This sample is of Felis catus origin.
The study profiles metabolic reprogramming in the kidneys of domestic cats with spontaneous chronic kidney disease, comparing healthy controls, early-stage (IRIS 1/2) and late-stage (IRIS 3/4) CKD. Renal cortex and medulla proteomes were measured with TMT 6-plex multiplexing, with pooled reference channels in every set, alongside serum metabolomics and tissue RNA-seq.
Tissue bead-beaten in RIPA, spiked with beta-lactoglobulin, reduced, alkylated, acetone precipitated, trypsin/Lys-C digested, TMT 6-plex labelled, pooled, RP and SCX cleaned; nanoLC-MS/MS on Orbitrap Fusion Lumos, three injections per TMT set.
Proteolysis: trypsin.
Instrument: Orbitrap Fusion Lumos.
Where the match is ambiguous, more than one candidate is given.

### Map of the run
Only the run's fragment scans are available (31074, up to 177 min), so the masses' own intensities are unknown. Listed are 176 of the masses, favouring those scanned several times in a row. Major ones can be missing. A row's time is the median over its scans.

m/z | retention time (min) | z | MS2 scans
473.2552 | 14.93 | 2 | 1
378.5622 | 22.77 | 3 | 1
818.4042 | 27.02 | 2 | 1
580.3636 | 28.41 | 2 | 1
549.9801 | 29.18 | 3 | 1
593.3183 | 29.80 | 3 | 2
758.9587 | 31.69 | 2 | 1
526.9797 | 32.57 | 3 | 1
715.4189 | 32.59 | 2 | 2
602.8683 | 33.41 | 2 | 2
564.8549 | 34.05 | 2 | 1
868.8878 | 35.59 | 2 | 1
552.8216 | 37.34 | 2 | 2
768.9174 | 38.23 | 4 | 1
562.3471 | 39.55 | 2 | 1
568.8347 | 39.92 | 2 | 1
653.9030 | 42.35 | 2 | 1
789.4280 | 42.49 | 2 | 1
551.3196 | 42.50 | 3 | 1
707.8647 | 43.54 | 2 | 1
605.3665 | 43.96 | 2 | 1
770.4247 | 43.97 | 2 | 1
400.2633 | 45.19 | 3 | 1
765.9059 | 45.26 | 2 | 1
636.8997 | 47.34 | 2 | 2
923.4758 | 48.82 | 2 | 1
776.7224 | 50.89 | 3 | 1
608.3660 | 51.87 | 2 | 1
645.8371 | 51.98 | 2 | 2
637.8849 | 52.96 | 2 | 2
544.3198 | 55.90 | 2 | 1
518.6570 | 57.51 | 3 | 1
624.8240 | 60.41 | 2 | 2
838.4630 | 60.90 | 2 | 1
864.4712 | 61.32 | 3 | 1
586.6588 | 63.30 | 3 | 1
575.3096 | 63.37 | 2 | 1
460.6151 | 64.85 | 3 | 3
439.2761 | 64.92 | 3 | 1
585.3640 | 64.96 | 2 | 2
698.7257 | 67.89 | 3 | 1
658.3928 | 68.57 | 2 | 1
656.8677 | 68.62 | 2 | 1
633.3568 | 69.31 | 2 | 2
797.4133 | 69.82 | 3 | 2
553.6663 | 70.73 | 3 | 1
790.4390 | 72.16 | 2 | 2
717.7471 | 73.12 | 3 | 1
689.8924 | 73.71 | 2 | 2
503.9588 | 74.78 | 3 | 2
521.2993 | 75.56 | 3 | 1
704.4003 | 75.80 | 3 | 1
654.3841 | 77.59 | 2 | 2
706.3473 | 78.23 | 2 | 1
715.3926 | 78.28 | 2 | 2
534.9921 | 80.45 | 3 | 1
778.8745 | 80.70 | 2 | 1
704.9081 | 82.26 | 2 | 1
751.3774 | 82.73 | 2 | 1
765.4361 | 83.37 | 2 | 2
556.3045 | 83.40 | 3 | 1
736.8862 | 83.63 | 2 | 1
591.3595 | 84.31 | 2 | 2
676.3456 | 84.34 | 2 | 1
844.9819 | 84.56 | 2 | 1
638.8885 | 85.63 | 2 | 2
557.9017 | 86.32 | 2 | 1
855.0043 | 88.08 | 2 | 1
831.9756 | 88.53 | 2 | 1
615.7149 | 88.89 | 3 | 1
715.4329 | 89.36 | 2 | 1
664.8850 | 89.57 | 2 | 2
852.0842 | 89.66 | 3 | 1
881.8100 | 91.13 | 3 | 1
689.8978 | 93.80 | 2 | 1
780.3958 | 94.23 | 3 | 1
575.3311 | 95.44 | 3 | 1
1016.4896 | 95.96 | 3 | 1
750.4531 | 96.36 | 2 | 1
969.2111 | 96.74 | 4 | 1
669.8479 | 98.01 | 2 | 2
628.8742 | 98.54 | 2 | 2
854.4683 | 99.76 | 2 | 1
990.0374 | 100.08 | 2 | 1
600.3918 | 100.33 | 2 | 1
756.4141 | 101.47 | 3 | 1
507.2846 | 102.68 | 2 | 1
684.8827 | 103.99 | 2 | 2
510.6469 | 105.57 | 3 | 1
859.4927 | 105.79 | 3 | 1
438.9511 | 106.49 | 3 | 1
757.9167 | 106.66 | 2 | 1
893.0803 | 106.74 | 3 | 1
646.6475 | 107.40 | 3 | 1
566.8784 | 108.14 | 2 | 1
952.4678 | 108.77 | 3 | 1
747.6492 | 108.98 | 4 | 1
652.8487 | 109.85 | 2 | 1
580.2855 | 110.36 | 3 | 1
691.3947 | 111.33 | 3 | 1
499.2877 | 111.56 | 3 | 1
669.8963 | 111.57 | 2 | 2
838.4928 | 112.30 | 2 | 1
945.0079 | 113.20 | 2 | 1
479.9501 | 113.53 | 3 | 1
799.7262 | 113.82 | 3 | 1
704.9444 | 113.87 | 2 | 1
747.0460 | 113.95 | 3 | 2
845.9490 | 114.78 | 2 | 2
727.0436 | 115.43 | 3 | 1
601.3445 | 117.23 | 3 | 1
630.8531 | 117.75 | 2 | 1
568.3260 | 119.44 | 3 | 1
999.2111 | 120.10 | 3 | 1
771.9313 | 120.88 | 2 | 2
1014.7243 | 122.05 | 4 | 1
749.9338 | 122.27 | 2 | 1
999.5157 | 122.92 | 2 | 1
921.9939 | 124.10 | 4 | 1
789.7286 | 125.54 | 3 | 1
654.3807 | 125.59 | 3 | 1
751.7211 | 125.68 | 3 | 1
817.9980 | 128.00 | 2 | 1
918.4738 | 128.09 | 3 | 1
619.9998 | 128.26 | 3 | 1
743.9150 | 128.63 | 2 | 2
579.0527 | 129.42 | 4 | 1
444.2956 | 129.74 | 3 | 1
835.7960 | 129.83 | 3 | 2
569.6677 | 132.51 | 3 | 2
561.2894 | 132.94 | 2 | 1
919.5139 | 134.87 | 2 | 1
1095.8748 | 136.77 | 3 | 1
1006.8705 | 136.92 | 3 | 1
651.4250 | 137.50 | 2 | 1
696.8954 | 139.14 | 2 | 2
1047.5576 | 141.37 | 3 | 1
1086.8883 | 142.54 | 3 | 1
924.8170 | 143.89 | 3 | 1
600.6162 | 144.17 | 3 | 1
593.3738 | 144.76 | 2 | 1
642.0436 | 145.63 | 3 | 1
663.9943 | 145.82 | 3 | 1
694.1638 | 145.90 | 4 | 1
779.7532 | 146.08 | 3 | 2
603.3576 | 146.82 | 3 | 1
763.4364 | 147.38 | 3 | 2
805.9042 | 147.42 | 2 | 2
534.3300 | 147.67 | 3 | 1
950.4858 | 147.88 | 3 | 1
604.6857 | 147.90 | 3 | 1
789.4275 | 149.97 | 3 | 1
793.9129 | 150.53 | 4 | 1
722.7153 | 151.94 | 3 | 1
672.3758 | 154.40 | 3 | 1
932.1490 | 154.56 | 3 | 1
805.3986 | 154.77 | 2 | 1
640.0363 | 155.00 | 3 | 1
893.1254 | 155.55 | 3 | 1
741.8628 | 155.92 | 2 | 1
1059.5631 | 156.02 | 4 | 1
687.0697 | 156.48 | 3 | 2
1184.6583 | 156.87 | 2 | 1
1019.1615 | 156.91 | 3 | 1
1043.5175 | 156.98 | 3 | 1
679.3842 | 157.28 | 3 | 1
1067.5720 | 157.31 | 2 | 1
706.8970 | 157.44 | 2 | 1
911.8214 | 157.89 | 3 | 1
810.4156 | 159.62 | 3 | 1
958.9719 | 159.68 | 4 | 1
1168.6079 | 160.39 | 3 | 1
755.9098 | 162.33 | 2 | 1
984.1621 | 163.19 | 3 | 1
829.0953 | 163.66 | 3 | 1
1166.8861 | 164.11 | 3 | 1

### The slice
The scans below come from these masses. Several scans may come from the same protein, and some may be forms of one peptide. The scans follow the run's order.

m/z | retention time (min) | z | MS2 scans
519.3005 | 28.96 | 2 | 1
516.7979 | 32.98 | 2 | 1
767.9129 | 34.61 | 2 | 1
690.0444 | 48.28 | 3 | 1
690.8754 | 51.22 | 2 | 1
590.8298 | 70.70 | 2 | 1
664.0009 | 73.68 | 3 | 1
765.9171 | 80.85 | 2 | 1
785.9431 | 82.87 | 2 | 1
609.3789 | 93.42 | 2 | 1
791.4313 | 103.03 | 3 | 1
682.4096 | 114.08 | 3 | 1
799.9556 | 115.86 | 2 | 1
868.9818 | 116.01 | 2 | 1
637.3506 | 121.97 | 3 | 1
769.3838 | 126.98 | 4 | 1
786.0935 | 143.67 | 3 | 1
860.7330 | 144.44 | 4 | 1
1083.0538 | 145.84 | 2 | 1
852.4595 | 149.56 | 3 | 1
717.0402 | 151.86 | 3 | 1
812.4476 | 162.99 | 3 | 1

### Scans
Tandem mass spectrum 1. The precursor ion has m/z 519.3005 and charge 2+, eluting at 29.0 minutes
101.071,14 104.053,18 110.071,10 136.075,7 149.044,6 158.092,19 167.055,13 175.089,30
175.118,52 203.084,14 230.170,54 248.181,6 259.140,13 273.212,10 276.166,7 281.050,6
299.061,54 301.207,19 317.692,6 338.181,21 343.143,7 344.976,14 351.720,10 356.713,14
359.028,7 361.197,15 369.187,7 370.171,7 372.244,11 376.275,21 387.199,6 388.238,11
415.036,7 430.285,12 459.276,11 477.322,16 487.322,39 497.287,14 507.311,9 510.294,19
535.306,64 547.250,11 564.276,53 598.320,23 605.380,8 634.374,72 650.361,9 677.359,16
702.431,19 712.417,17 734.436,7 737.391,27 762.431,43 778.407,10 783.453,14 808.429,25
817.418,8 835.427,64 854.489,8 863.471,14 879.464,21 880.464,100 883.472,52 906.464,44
Candidate: (tmt)-ASFVQTR
Confidence: 99%
Other possibilities: nothing close
Source protein: Phosphatidylinositol-3-phosphatase SAC1 (SACM1L, A0ABI8ALI2)
Peak labels: [(634.374, "b4"), (535.306, "b3"), (230.170, "intact tag"), (175.118, "y1"), (762.431, "b5"), (737.391, "y6"), (301.207, "b1"), (510.294, "p-H2O^2+"), (158.092, "y1-NH3"), (101.071, "immonium Q"), (259.140, "y2-NH3"), (388.238, "b2"), (273.212, "a1"), (650.361, "y5"), (507.311, "a3"), (276.166, "y2"), (734.436, "a5"), (387.199, "y3-NH3")]

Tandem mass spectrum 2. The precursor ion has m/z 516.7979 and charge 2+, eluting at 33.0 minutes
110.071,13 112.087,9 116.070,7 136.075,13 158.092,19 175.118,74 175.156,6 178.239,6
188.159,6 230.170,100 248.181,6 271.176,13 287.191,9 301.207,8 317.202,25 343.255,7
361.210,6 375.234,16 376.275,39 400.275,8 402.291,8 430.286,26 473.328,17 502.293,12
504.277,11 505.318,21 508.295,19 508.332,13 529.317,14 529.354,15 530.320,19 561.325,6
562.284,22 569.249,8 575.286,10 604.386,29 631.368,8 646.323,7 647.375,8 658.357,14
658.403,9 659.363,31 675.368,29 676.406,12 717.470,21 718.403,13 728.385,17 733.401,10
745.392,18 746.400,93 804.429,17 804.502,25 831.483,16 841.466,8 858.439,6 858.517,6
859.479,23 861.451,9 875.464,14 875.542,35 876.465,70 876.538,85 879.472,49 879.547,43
Candidate: (tmt)-GIEESLR
Confidence: 75%
Other possibilities: nothing close
Source protein: 3-hydroxyacyl-CoA dehydrogenase (HADH, A0ABI7YC58), if the peptide is right
Peak labels: [(230.170, "intact tag"), (746.400, "y6"), (175.118, "y1"), (158.092, "y1-NH3"), (745.392, "b5"), (375.234, "y3"), (658.357, "b4"), (529.317, "b3"), (271.176, "y2-NH3"), (504.277, "y4"), (112.087, "immonium R-NH3"), (287.191, "b1"), (400.275, "b2")]

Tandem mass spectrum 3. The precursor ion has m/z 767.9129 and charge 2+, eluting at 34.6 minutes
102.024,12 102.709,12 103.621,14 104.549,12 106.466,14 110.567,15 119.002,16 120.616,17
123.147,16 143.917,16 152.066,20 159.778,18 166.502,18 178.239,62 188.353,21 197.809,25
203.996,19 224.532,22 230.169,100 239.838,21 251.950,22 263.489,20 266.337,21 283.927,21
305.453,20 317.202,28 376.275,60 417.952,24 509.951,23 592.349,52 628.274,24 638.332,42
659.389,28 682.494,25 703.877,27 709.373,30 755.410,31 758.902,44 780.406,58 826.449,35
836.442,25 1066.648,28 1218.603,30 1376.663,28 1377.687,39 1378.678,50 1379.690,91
Candidate: (tmt)-SGYTAAYSEK(tmt)
Confidence: 99%
Other possibilities: nothing close
Source protein: Insulin like growth factor 2 receptor (IGF2R, A0ABI7ZK70)
Peak labels: [(230.169, "intact tag"), (376.275, "y1"), (780.406, "b6"), (592.349, "y3"), (758.902, "p-H2O^2+"), (638.332, "b4"), (826.449, "y5"), (755.410, "y4"), (709.373, "b5"), (317.202, "b1")]

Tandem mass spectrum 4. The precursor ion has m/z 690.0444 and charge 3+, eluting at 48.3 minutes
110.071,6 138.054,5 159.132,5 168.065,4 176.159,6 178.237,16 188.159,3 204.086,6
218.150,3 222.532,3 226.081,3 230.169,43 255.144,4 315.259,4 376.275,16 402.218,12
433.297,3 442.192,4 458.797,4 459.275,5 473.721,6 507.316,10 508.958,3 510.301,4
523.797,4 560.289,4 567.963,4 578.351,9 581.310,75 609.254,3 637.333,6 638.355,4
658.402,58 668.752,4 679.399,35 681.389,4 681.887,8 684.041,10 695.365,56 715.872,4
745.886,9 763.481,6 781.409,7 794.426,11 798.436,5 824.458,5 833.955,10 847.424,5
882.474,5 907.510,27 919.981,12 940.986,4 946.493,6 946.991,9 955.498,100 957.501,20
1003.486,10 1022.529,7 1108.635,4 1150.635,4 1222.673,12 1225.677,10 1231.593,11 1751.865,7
Candidate: (tmt)-GDASK(tmt)EDIDTAMK(tmt)
Confidence: 99%
Other possibilities: nothing close
Source protein: 3-hydroxyacyl-CoA dehydrogenase (HADH, A0ABI7YC58)
Peak labels: [(581.310, "b7^2+"), (695.365, "b9^2+"), (230.169, "intact tag"), (679.399, "y4"), (907.510, "y6"), (376.275, "y1"), (402.218, "b2"), (794.426, "y5"), (507.316, "y2"), (833.955, "y11^2+"), (684.041, "p-H2O^3+"), (745.886, "b10^2+"), (578.351, "y3"), (1022.529, "y7"), (781.409, "b11^2+"), (459.275, "b5^2+"), (798.436, "y10^2+"), (523.797, "b6^2+"), (560.289, "b4")]

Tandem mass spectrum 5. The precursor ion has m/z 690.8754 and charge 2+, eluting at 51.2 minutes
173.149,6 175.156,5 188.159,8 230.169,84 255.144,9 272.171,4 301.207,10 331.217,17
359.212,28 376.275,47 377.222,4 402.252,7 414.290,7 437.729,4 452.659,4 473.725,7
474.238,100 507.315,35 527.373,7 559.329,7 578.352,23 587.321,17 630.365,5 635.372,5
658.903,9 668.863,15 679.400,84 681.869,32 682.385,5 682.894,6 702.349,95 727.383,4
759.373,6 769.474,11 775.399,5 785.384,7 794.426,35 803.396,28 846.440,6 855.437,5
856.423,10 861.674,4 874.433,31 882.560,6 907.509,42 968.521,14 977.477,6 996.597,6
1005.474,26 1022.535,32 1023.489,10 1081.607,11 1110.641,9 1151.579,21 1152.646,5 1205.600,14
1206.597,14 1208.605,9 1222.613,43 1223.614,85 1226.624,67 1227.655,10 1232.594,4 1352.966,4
Relative to scan 4, the neutral mass is about 687.38 Da lighter. Recurring here: that scan's y1, y2, y3, y4, y5, y6 and y7.
Candidate: (tmt)-EDIDTAMK(tmt)
Confidence: 99%
Other possibilities: nothing close
Source protein: 3-hydroxyacyl-CoA dehydrogenase (HADH, A0ABI7YC58)
Peak labels: [(474.238, "b2"), (702.349, "b4"), (679.400, "y4"), (230.169, "intact tag"), (376.275, "y1"), (907.509, "y6"), (507.315, "y2"), (794.426, "y5"), (1022.535, "y7"), (681.869, "p-H2O^2+"), (874.433, "b6"), (359.212, "b1"), (803.396, "b5"), (1005.474, "b7"), (578.352, "y3"), (331.217, "a1"), (587.321, "b3"), (856.423, "b6-H2O"), (785.384, "b5-H2O"), (559.329, "a3"), (846.440, "a6"), (977.477, "a7"), (775.399, "a5")]
Probably co-isolated: (tmt)-AIIQNLNNPR [z=2] - y2 272.171, b2 414.290, b3 527.373, y6 727.383, b5 769.474, y7 855.437, b6 882.560, y8 968.521, b7 996.597, y9 1081.607, b8 1110.641

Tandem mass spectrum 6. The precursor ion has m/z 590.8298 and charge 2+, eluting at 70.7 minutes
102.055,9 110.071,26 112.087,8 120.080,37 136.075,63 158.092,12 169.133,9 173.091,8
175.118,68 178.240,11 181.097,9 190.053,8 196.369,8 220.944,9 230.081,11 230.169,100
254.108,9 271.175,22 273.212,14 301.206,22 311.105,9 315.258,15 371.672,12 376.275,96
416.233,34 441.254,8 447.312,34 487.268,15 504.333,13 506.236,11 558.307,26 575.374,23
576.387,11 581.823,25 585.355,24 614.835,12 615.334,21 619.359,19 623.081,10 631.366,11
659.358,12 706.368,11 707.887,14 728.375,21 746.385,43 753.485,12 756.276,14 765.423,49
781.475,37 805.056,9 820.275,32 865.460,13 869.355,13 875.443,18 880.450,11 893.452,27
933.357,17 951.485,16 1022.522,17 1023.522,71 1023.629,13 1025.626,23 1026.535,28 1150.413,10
Candidate: (tmt)-ADAATSFLR
Confidence: 99%
Other possibilities: nothing close
Source protein: Ankyrin 1 (ANK1, A0ABI8A0S6)
Peak labels: [(230.169, "intact tag"), (175.118, "y1"), (765.423, "y7"), (746.385, "b6"), (120.080, "immonium F"), (416.233, "b2"), (893.452, "b7"), (558.307, "b4"), (581.823, "p-H2O^2+"), (301.206, "b1"), (271.175, "y2-NH3"), (728.375, "b6-H2O"), (875.443, "b7-H2O"), (487.268, "b3"), (273.212, "a1"), (865.460, "a7"), (659.358, "b5"), (158.092, "y1-NH3"), (880.450, "y8"), (112.087, "immonium R-NH3")]

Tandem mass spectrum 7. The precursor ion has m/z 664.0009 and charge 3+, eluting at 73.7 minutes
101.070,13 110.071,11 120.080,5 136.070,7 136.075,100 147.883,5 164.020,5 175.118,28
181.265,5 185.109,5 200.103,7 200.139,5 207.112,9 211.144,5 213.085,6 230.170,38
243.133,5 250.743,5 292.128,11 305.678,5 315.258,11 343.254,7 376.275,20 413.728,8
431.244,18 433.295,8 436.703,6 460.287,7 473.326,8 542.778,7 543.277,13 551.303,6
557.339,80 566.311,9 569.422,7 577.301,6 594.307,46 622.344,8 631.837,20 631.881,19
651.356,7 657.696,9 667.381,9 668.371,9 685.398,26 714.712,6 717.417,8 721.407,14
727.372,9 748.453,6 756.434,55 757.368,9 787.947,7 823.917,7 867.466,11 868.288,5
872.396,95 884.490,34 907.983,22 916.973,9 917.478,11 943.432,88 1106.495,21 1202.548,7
Candidate: (tmt)-SNYYDAYQAQPLATR
Confidence: 99%
Other possibilities: nothing close
Source protein: Claudin (CLDN2, A0ABI7Y4F0)
Peak labels: [(136.075, "immonium Y"), (872.396, "b5"), (943.432, "b6"), (557.339, "y5"), (756.434, "y7"), (594.307, "b3"), (230.170, "intact tag"), (884.490, "y8"), (175.118, "y1"), (685.398, "y6"), (1106.495, "b7"), (431.244, "b2"), (101.070, "immonium Q"), (867.466, "y8-NH3"), (292.128, "int. YQ"), (757.368, "b4"), (667.381, "y6-H2O"), (668.371, "y6-NH3"), (566.311, "a3"), (460.287, "y4"), (200.103, "int. QA"), (211.144, "int. PL")]

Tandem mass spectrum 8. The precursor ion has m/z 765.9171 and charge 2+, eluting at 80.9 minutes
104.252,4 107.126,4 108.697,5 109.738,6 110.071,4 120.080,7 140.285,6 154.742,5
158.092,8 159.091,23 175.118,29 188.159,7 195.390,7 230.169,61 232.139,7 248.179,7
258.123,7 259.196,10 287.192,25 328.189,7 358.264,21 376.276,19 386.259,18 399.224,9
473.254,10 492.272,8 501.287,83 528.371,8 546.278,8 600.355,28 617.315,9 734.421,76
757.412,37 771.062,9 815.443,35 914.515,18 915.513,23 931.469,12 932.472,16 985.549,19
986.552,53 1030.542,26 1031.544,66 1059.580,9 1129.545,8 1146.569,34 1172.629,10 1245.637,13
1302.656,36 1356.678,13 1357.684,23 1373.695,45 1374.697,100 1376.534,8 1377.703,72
Candidate: (tmt)-GVDVSQVAWQGR
Confidence: 99%
Other possibilities: nothing close
Source protein: Carbohydrate kinase PfkB domain-containing protein (KHK, A0ABI7XFM4)
Peak labels: [(501.287, "b3"), (230.169, "intact tag"), (815.443, "b6"), (175.118, "y1"), (600.355, "b4"), (1030.542, "y9"), (287.192, "b1"), (159.091, "immonium W"), (358.264, "a2"), (985.549, "b8"), (386.259, "b2"), (914.515, "b7"), (931.469, "y8"), (259.196, "a1"), (617.315, "y5"), (158.092, "y1-NH3"), (546.278, "y4"), (232.139, "y2")]

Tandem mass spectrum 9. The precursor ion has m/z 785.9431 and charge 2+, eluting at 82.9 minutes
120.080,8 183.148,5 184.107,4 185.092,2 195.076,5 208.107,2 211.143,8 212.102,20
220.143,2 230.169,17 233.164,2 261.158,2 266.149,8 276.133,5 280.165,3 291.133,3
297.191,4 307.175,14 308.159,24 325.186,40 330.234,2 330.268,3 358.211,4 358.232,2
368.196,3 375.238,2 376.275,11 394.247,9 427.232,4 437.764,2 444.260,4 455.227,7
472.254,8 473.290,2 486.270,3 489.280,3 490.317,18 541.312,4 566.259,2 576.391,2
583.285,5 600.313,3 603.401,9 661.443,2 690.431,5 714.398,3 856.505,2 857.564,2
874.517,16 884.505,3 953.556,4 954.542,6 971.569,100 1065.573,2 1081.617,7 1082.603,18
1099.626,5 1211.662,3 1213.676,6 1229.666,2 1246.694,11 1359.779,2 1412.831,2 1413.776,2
Candidate: NPLFQPSPSLNK(tmt)
Confidence: 99%
Other possibilities: nothing close
Source protein: 3-hydroxyacyl-CoA dehydrogenase (HADH, A0ABI7YC58)
Peak labels: [(971.569, "y7"), (325.186, "b3"), (308.159, "b3-NH3"), (212.102, "b2"), (1082.603, "y8-NH3"), (490.317, "y2"), (230.169, "intact tag"), (874.517, "y6"), (307.175, "b3-H2O"), (1246.694, "y9"), (376.275, "y1"), (603.401, "y3"), (472.254, "b4"), (120.080, "immonium F"), (211.143, "int. PL"), (455.227, "b4-NH3"), (1081.617, "y8-H2O"), (954.542, "y7-NH3"), (1099.626, "y8"), (183.148, "int. PL-CO"), (276.133, "int. FQ"), (195.076, "b2-NH3"), (690.431, "y4"), (583.285, "b5-NH3"), (953.556, "y7-H2O"), (541.312, "y8-H2O^2+"), (444.260, "a4"), (358.211, "int. PLF"), (297.191, "a3"), (184.107, "a2"), (486.270, "int. PLFQ"), (600.313, "b5"), (261.158, "int. LF"), (233.164, "int. LF-CO"), (856.505, "y6-H2O"), (1359.779, "y10"), (437.764, "y6^2+"), (185.092, "int. PS"), (1229.666, "y9-NH3"), (473.290, "y2-NH3")]

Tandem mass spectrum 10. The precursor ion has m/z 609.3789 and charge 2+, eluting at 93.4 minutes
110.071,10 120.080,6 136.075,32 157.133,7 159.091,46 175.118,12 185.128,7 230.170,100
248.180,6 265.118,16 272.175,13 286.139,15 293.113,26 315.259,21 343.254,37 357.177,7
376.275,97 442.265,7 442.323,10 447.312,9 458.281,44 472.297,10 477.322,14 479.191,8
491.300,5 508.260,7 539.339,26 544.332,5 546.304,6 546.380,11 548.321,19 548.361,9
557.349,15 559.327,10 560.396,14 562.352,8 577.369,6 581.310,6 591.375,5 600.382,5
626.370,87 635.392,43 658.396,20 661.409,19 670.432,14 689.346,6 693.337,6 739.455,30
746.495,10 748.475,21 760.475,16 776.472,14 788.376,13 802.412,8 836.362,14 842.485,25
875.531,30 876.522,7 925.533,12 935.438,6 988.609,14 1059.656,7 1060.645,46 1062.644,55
Candidate: (tmt)-LDVIGDK(tmt)
Confidence: 98%
Other possibilities: nothing close
Source protein: Insulin like growth factor 2 receptor (IGF2R, A0ABI7ZK70)
Peak labels: [(230.170, "intact tag"), (376.275, "y1"), (458.281, "b2"), (343.254, "b1"), (539.339, "b3-H2O"), (842.485, "b6"), (315.259, "a1"), (661.409, "y4"), (548.321, "y3"), (760.475, "y5"), (286.139, "int. IGD"), (557.349, "b3"), (670.432, "b4"), (491.300, "y2")]

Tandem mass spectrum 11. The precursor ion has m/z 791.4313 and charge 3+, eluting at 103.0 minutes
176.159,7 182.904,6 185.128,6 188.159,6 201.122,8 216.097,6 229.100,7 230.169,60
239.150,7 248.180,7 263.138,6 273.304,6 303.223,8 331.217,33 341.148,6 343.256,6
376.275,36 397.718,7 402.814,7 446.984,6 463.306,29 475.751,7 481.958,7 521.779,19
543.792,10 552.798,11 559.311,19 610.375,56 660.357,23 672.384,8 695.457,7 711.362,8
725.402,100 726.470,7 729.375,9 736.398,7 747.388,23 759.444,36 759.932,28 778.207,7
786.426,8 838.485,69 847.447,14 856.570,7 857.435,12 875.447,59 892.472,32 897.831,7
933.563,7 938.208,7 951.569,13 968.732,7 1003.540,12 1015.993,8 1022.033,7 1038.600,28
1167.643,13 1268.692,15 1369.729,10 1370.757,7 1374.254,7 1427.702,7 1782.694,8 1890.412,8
Candidate: TPMTSQK(tmt)TTESLIDFSK(tmt)
Confidence: 99%
Other possibilities: nothing close
Source protein: 3-hydroxyacyl-CoA dehydrogenase (HADH, A0ABI7YC58)
Peak labels: [(725.402, "y4"), (838.485, "y5"), (230.169, "intact tag"), (610.375, "y3"), (376.275, "y1"), (463.306, "y2"), (1038.600, "y7"), (1268.692, "y9"), (1167.643, "y8"), (951.569, "y6"), (1003.540, "b7"), (552.798, "b8^2+"), (543.792, "b8-H2O^2+"), (1369.729, "y10"), (711.362, "b11^2+"), (201.122, "int. SL"), (933.563, "y6-H2O"), (229.100, "int. PM"), (216.097, "int. SQ")]

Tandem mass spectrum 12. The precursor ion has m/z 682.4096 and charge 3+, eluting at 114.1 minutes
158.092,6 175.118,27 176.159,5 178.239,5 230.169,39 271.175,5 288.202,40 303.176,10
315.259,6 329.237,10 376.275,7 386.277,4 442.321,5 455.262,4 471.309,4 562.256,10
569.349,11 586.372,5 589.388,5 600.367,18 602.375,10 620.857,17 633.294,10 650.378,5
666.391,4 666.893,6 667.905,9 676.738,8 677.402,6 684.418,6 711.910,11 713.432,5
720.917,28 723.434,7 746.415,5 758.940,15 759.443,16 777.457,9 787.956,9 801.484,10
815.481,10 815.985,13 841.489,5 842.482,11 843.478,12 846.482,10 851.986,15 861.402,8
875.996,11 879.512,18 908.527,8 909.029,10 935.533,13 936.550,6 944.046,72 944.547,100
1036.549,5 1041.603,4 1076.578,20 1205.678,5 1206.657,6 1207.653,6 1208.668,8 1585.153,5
Candidate: (tmt)-LQELEK(tmt)YPGIQIR
Confidence: 99%
Other possibilities: nothing close
Source protein: Dehydrogenase/reductase SDR family member 6 (BDH2, A0ABI8A0G2)
Peak labels: [(288.202, "y2"), (230.169, "intact tag"), (175.118, "y1"), (879.512, "b11^2+"), (759.443, "b9^2+ 13C"), (758.940, "b9^2+"), (851.986, "y12^2+"), (815.985, "b10^2+ 13C"), (843.478, "y12-NH3^2+"), (842.482, "b5"), (846.482, "y7"), (815.481, "b10^2+"), (602.375, "y8^2+"), (787.956, "y11^2+"), (676.738, "p-NH3^3+"), (723.434, "y10^2+"), (315.259, "a1"), (158.092, "y1-NH3"), (666.893, "y9^2+"), (713.432, "b4"), (271.175, "y2-NH3"), (666.391, "y6-NH3"), (471.309, "b2")]

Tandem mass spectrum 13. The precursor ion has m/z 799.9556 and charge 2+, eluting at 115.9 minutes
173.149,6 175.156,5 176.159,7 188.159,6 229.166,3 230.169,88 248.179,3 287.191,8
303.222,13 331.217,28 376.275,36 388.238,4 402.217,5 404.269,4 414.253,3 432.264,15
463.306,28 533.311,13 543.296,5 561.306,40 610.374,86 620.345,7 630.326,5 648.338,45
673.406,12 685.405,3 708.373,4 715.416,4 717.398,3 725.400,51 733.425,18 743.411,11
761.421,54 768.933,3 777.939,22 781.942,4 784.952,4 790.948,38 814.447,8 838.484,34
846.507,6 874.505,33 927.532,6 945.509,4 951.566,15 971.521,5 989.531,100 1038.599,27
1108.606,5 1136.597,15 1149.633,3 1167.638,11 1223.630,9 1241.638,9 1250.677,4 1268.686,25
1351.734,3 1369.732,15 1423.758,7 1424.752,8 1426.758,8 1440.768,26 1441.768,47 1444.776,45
Compared with scan 11, this peptide measures about 773.38 Da lighter. Recurring here: that scan's y2, y3, y4, y5, y6, y7, y8 and y9.
Candidate: (tmt)-TTESLIDFSK(tmt)
Confidence: 99%
Other possibilities: nothing close
Source protein: 3-hydroxyacyl-CoA dehydrogenase (HADH, A0ABI7YC58)
Peak labels: [(989.531, "b7"), (230.169, "intact tag"), (610.374, "y3"), (761.421, "b5"), (725.400, "y4"), (648.338, "b4"), (561.306, "b3"), (790.948, "p-H2O^2+"), (376.275, "y1"), (838.484, "y5"), (874.505, "b6"), (463.306, "y2"), (331.217, "b1"), (1038.599, "y7"), (1268.686, "y9"), (733.425, "a5"), (432.264, "b2"), (1136.597, "b8"), (951.566, "y6"), (303.222, "a1"), (533.311, "a3"), (1167.638, "y8"), (743.411, "b5-H2O"), (1223.630, "b9"), (620.345, "a4"), (846.507, "a6"), (1108.606, "a8"), (630.326, "b4-H2O"), (971.521, "b7-H2O"), (543.296, "b3-H2O"), (404.269, "a2"), (708.373, "y4-NH3"), (1250.677, "y9-H2O"), (414.253, "b2-H2O"), (1149.633, "y8-H2O")]

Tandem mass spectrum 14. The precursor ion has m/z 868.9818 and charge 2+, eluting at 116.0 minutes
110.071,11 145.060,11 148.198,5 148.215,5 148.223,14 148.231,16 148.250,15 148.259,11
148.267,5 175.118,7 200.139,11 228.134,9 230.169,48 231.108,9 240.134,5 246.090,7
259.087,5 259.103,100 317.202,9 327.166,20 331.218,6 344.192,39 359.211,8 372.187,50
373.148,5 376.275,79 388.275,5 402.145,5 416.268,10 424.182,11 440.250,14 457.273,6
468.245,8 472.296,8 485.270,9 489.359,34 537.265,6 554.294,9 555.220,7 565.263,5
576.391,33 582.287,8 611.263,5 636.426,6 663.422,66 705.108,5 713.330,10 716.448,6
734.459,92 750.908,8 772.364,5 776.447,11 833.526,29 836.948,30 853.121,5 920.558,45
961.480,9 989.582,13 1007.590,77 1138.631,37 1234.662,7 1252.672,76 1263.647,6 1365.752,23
Candidate: SGNIINMSSVASSLK(tmt)
Confidence: 90%
Other possibilities: nothing close
Source protein: Dehydrogenase/reductase SDR family member 6 (BDH2, A0ABI8A0G2)
Peak labels: [(259.103, "b3"), (734.459, "y5"), (376.275, "y1"), (1007.590, "y8"), (1252.672, "y10"), (663.422, "y4"), (372.187, "b4"), (230.169, "intact tag"), (920.558, "y7"), (344.192, "a4"), (1138.631, "y9"), (489.359, "y2"), (576.391, "y3"), (833.526, "y6"), (1365.752, "y11"), (989.582, "y8-H2O"), (200.139, "int. NI-CO"), (145.060, "b2"), (713.330, "b7-NH3"), (228.134, "int. NI"), (485.270, "b5"), (231.108, "a3"), (468.245, "b5-NH3"), (582.287, "b6-NH3"), (246.090, "int. NM"), (1234.662, "y10-H2O"), (457.273, "a5"), (716.448, "y5-H2O")]

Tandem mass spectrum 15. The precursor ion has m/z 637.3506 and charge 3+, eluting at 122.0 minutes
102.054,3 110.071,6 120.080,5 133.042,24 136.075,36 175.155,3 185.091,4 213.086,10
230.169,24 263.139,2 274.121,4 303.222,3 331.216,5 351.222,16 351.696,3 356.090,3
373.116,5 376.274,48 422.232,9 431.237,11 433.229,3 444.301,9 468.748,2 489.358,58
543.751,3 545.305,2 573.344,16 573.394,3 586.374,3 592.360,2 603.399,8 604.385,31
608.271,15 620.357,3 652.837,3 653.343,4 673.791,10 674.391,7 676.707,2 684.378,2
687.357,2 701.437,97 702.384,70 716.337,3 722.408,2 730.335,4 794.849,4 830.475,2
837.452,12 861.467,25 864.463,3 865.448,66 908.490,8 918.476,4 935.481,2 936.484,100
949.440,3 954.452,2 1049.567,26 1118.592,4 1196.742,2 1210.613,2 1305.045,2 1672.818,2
Candidate: (tmt)-TIEEYAIC(cam)PDLK(tmt)
Confidence: 99%
Other possibilities: nothing close
Source protein: Phosphoglucomutase-1 (PGM1, A0ABI7YCI6)
Peak labels: [(936.484, "b6"), (701.437, "y4"), (702.384, "b4"), (865.448, "b5"), (489.358, "y2"), (376.274, "y1"), (136.075, "immonium Y"), (604.385, "y3"), (1049.567, "b7"), (861.467, "y5"), (230.169, "intact tag"), (133.042, "immonium C(cam)"), (351.222, "y4^2+"), (573.344, "b3"), (837.452, "a5"), (431.237, "y5^2+"), (213.086, "int. PD"), (444.301, "b2"), (422.232, "y5-H2O^2+"), (908.490, "a6"), (674.391, "a4"), (331.216, "b1"), (373.116, "int. C(cam)PD"), (185.091, "int. PD-CO"), (274.121, "int. IC(cam)"), (918.476, "b6-H2O"), (586.374, "y3-H2O"), (102.054, "immonium E"), (303.222, "a1"), (684.378, "b4-H2O")]

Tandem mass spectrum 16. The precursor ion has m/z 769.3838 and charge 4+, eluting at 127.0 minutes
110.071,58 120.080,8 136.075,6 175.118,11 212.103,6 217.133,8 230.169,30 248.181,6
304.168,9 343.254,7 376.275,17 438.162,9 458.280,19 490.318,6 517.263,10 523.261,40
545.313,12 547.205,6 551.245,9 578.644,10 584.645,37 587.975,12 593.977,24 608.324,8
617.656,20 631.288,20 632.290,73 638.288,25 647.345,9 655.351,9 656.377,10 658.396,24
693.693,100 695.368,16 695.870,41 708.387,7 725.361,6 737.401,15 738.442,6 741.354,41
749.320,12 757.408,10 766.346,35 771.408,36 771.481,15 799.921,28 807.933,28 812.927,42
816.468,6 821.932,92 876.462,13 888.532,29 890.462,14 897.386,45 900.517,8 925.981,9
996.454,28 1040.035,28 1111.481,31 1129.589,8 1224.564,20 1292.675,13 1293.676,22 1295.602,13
Candidate: (tmt)-IDSLLENDRQQTHALDVMQDSFNR
Confidence: 99%
Other possibilities: nothing close
Source protein: Clusterin (CLU, A0ABI7ZKA1)
Peak labels: [(693.693, "b16^3+"), (821.932, "b12^2+"), (110.071, "immonium H"), (897.386, "y7"), (812.927, "b12-H2O^2+"), (523.261, "y4"), (771.408, "b11^2+"), (766.346, "y6"), (1111.481, "y9"), (230.169, "intact tag"), (1040.035, "b16^2+"), (996.454, "y8"), (638.288, "y5"), (658.396, "b4"), (593.977, "b13^3+"), (1224.564, "y10"), (617.656, "b14^3+"), (458.280, "b2"), (771.481, "b5"), (890.462, "b13^2+"), (1295.602, "y11"), (749.320, "y6-NH3"), (545.313, "b3"), (175.118, "y1"), (925.981, "b14^2+"), (655.351, "b15^3+"), (900.517, "b6"), (1129.589, "b8"), (120.080, "immonium F"), (343.254, "b1")]

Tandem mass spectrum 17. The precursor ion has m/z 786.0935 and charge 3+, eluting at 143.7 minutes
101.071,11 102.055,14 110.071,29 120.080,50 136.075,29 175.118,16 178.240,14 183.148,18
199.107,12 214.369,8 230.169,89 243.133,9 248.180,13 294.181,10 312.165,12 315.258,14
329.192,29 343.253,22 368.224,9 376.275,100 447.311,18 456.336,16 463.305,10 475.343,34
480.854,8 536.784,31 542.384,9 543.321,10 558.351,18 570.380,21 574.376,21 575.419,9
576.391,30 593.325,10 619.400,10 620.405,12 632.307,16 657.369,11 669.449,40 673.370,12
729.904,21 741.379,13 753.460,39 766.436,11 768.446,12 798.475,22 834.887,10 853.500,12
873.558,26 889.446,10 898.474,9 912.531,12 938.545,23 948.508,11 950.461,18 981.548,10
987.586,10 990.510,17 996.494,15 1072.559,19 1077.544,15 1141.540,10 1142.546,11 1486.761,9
Candidate: (tmt)-INIVENC(cam)FGAAGQPLTIPGR
Confidence: 98%
Other possibilities: nothing close
Source protein: Pleckstrin homology and FYVE domain containing 2 (PLEKHF2, A0ABI7YQ71)
Peak labels: [(230.169, "intact tag"), (120.080, "immonium F"), (669.449, "b4"), (753.460, "y7"), (329.192, "y3"), (938.545, "y9"), (343.253, "b1"), (570.380, "b3"), (1072.559, "b7"), (175.118, "y1"), (315.258, "a1"), (102.055, "immonium E"), (312.165, "y3-NH3"), (912.531, "b6"), (101.071, "immonium Q"), (543.321, "y5"), (542.384, "a3"), (368.224, "y7-H2O^2+")]

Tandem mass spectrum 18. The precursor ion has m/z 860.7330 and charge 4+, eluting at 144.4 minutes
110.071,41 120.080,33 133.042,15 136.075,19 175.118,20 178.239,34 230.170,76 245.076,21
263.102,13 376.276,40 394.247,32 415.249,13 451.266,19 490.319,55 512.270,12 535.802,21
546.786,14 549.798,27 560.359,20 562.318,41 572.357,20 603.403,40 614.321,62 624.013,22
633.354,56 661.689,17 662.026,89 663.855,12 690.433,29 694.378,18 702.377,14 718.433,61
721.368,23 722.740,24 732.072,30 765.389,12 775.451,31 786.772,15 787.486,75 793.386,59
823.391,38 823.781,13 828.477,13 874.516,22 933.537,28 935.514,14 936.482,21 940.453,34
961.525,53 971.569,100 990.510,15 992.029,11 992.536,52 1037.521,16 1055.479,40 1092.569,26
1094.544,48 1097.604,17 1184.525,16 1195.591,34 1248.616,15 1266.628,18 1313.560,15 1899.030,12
Relative to scan 9, this peptide measures about 1869.03 Da heavier. Recurring here: that scan's y1, y4, y6 and y7.
Candidate: (tmt)-FIIDGWHEVDAK(tmt)NPLFQPSPSLNK(tmt)
Confidence: 99%
Other possibilities: nothing close
Source protein: 3-hydroxyacyl-CoA dehydrogenase (HADH, A0ABI7YC58)
Peak labels: [(971.569, "y7"), (662.026, "b13^3+"), (230.170, "intact tag"), (787.486, "y5"), (614.321, "b8^2+"), (718.433, "b4"), (490.319, "b2"), (961.525, "b6"), (992.536, "b13^2+"), (110.071, "immonium H"), (376.276, "y1"), (603.403, "b3"), (120.080, "immonium F"), (394.247, "y5^2+"), (775.451, "b5"), (732.072, "b15^3+"), (690.433, "y4"), (933.537, "a6"), (549.798, "b7^2+"), (721.368, "b10^2+"), (874.516, "y6"), (624.013, "b12^3+"), (694.378, "b14^3+"), (1097.604, "b15^2+"), (935.514, "b12^2+"), (823.781, "b17^3+"), (663.855, "b9^2+")]

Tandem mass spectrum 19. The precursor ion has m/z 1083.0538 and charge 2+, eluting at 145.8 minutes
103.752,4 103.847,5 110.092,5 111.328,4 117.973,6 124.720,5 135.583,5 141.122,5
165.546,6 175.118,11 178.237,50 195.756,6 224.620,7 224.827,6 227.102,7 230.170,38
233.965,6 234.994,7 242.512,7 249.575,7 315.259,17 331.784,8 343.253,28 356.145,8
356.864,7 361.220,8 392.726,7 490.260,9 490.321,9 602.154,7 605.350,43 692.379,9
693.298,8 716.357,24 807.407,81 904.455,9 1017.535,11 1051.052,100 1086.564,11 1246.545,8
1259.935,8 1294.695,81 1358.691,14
Candidate: (tmt)-LFDSDPISVM(ox)VPEEVSR
Confidence: 99%
Other possibilities: nothing close
Source protein: Clusterin (CLU, A0ABI7ZKA1)
Peak labels: [(1051.052, "p-CH4SO^2+"), (807.407, "b5"), (1294.695, "y12-CH4SO"), (605.350, "b3"), (230.170, "intact tag"), (343.253, "b1"), (716.357, "y6"), (315.259, "a1"), (1358.691, "y12"), (1017.535, "b7"), (1086.564, "b8-H2O"), (175.118, "y1"), (692.379, "b4"), (490.321, "b2"), (490.260, "y4"), (904.455, "b6"), (361.220, "y3"), (356.145, "int. PEE"), (227.102, "int. PE")]

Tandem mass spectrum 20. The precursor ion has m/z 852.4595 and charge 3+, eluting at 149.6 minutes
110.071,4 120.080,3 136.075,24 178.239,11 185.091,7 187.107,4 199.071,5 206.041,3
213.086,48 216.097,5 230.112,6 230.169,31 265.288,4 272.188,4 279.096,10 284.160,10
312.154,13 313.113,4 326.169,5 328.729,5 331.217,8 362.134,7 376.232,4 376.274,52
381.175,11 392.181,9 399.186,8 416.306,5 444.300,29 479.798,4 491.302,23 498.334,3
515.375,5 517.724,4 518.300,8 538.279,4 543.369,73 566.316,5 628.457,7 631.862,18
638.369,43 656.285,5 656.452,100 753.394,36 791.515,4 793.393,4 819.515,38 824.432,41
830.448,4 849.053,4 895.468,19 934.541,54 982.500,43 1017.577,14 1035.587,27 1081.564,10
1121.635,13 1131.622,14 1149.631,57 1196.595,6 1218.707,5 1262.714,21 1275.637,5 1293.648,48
Candidate: (tmt)-TIVLYDTNLPDVSAADFDK(tmt)
Confidence: 99%
Other possibilities: nothing close
Source protein: Carbohydrate kinase PfkB domain-containing protein (KHK, A0ABI7XFM4)
Peak labels: [(656.452, "b4"), (543.369, "b3"), (1149.631, "b8"), (934.541, "b6"), (376.274, "y1"), (213.086, "int. PD"), (1293.648, "y10"), (638.369, "y3"), (982.500, "y7"), (824.432, "y5"), (819.515, "b5"), (753.394, "y4"), (230.169, "intact tag"), (444.300, "b2"), (1035.587, "b7"), (136.075, "immonium Y"), (491.302, "y2"), (1262.714, "b9"), (895.468, "y6"), (1131.622, "b8-H2O"), (1017.577, "b7-H2O"), (1121.635, "a8"), (312.154, "int. PDV"), (279.096, "int. YD"), (1081.564, "y8"), (392.181, "int. LYD"), (331.217, "b1"), (399.186, "int. PDVS"), (628.457, "a4"), (185.091, "int. PD-CO"), (1196.595, "y9"), (230.112, "int. SAA"), (1275.637, "y10-H2O"), (416.306, "a2"), (216.097, "int. TN"), (515.375, "a3"), (326.169, "int. LPD"), (791.515, "a5"), (187.107, "int. VS"), (120.080, "immonium F")]

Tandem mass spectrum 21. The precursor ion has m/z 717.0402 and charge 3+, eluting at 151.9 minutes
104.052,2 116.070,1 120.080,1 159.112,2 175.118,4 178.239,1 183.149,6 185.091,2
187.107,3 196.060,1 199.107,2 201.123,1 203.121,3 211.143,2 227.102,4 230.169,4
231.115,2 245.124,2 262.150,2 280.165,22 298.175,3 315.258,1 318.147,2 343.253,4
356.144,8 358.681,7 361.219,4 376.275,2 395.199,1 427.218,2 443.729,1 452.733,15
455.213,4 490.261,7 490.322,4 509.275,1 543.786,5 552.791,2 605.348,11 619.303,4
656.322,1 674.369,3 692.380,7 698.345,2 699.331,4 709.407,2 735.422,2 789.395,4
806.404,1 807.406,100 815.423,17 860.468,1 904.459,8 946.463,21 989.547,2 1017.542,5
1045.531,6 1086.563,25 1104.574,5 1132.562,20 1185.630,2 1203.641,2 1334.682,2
Relative to scan 19, this peptide measures about 15.99 Da lighter. Recurring here: that scan's b3, b4, b5, b6, b7, y1, y3 and y4.
Candidate: (tmt)-LFDSDPISVMVPEEVSR
Confidence: 99%
Other possibilities: nothing close
Source protein: Clusterin (CLU, A0ABI7ZKA1)
Peak labels: [(807.406, "b5"), (1086.563, "b8-H2O"), (280.165, "int. PIS-H2O"), (946.463, "y8"), (1132.562, "y10"), (815.423, "y7"), (605.348, "b3"), (904.459, "b6"), (356.144, "int. PEE"), (490.261, "y4"), (358.681, "y6^2+"), (692.380, "b4"), (183.149, "int. PI-CO"), (1045.531, "y9"), (1104.574, "b8"), (1017.542, "b7"), (455.213, "int. VPEE"), (699.331, "y6-NH3"), (619.303, "y5"), (361.219, "y3"), (343.253, "b1"), (175.118, "y1"), (789.395, "b5-H2O"), (227.102, "int. PE"), (490.322, "b2"), (230.169, "intact tag"), (203.121, "int. VM-CO"), (298.175, "int. PIS"), (187.107, "int. SV"), (674.369, "b4-H2O"), (989.547, "a7"), (1185.630, "b9-H2O"), (199.107, "int. PE-CO"), (104.052, "immonium M"), (1203.641, "b9"), (318.147, "int. SVM"), (159.112, "int. SV-CO"), (231.115, "int. VM"), (698.345, "y6-H2O"), (262.150, "y2"), (245.124, "y2-NH3"), (211.143, "int. PI"), (1334.682, "b10"), (315.258, "a1"), (201.123, "int. IS"), (120.080, "immonium F")]

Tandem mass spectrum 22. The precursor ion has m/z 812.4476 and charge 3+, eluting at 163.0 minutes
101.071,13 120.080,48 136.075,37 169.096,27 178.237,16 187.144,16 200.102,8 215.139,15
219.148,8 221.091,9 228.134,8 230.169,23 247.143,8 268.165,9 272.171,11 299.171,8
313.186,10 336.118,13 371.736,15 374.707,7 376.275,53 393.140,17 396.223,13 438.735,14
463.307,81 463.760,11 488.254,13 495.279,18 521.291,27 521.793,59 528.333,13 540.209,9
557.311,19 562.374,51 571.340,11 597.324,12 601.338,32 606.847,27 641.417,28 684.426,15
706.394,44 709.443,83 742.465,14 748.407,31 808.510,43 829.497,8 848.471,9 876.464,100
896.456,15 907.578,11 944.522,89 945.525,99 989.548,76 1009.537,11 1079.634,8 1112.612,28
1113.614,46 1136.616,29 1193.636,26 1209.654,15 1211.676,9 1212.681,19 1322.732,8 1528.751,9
Candidate: (tmt)-EELFQLFGYGDVVFVSK(tmt)
Confidence: 99%
Other possibilities: nothing close
Source protein: Carbohydrate kinase PfkB domain-containing protein (KHK, A0ABI7XFM4)
Peak labels: [(876.464, "b5"), (709.443, "y4"), (463.307, "y2"), (989.548, "b6"), (376.275, "y1"), (562.374, "y3"), (120.080, "immonium F"), (808.510, "y5"), (136.075, "immonium Y"), (601.338, "b3"), (748.407, "b4"), (1136.616, "b7"), (1193.636, "b8"), (230.169, "intact tag"), (393.140, "int. GYGD"), (488.254, "b2"), (336.118, "int. YGD"), (101.071, "immonium Q"), (907.578, "y6"), (221.091, "int. GY"), (1528.751, "b11"), (848.471, "a5"), (1079.634, "y8"), (219.148, "int. VF-CO"), (247.143, "int. VF")]

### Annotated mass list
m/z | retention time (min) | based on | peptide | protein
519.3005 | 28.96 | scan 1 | (tmt)-ASFVQTR | SACM1L
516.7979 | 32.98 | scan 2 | (tmt)-GIEESLR (uncertain) | HADH, if the peptide is right
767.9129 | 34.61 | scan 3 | (tmt)-SGYTAAYSEK(tmt) | IGF2R
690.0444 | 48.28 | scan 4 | (tmt)-GDASK(tmt)EDIDTAMK(tmt) | HADH
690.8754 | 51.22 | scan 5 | (tmt)-EDIDTAMK(tmt) | HADH
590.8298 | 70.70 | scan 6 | (tmt)-ADAATSFLR | ANK1
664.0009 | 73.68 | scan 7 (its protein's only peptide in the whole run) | (tmt)-SNYYDAYQAQPLATR | CLDN2 (rests on one peptide)
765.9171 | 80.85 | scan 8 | (tmt)-GVDVSQVAWQGR | KHK
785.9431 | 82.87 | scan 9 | NPLFQPSPSLNK(tmt) | HADH
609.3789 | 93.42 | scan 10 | (tmt)-LDVIGDK(tmt) | IGF2R
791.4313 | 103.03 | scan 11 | TPMTSQK(tmt)TTESLIDFSK(tmt) | HADH
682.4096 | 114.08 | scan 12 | (tmt)-LQELEK(tmt)YPGIQIR | BDH2
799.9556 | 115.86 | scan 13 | (tmt)-TTESLIDFSK(tmt) | HADH
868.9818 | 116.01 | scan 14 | SGNIINMSSVASSLK(tmt) | BDH2
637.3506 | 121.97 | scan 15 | (tmt)-TIEEYAIC(cam)PDLK(tmt) | PGM1
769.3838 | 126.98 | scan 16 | (tmt)-IDSLLENDRQQTHALDVMQDSFNR | CLU
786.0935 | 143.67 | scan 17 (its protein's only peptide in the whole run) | (tmt)-INIVENC(cam)FGAAGQPLTIPGR | PLEKHF2 (rests on one peptide)
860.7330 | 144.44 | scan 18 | (tmt)-FIIDGWHEVDAK(tmt)NPLFQPSPSLNK(tmt) | HADH
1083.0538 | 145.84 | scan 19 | (tmt)-LFDSDPISVM(ox)VPEEVSR | CLU
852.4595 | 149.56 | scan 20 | (tmt)-TIVLYDTNLPDVSAADFDK(tmt) | KHK
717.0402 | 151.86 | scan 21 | (tmt)-LFDSDPISVMVPEEVSR | CLU
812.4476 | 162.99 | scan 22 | (tmt)-EELFQLFGYGDVVFVSK(tmt) | KHK

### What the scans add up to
- Scans 3 and 10: 2 peptides of Insulin like growth factor 2 receptor (IGF2R, A0ABI7ZK70). These scans cover residues 1540-1549 and 2069-2075 of its 2587 residues.
- Scans 4, 5, 9, 11, 13 and 18: 6 peptides of 3-hydroxyacyl-CoA dehydrogenase (HADH, A0ABI7YC58). These scans cover residues 186-202, 237-249 and 272-295 of its 314 residues. Scan 2 may belong here too.
- Scans 8, 20 and 22: 3 peptides of Carbohydrate kinase PfkB domain-containing protein (KHK, A0ABI7XFM4). These scans cover residues 125-136, 154-172 and 222-238 of its 343 residues.
- Scans 12 and 14: 2 peptides of Dehydrogenase/reductase SDR family member 6 (BDH2, A0ABI8A0G2). These scans cover residues 44-56 and 126-140 of its 242 residues.
- Scans 16, 19 and 21: 2 peptides of Clusterin (CLU, A0ABI7ZKA1). These scans cover residues 169-192 and 418-434 of its 458 residues.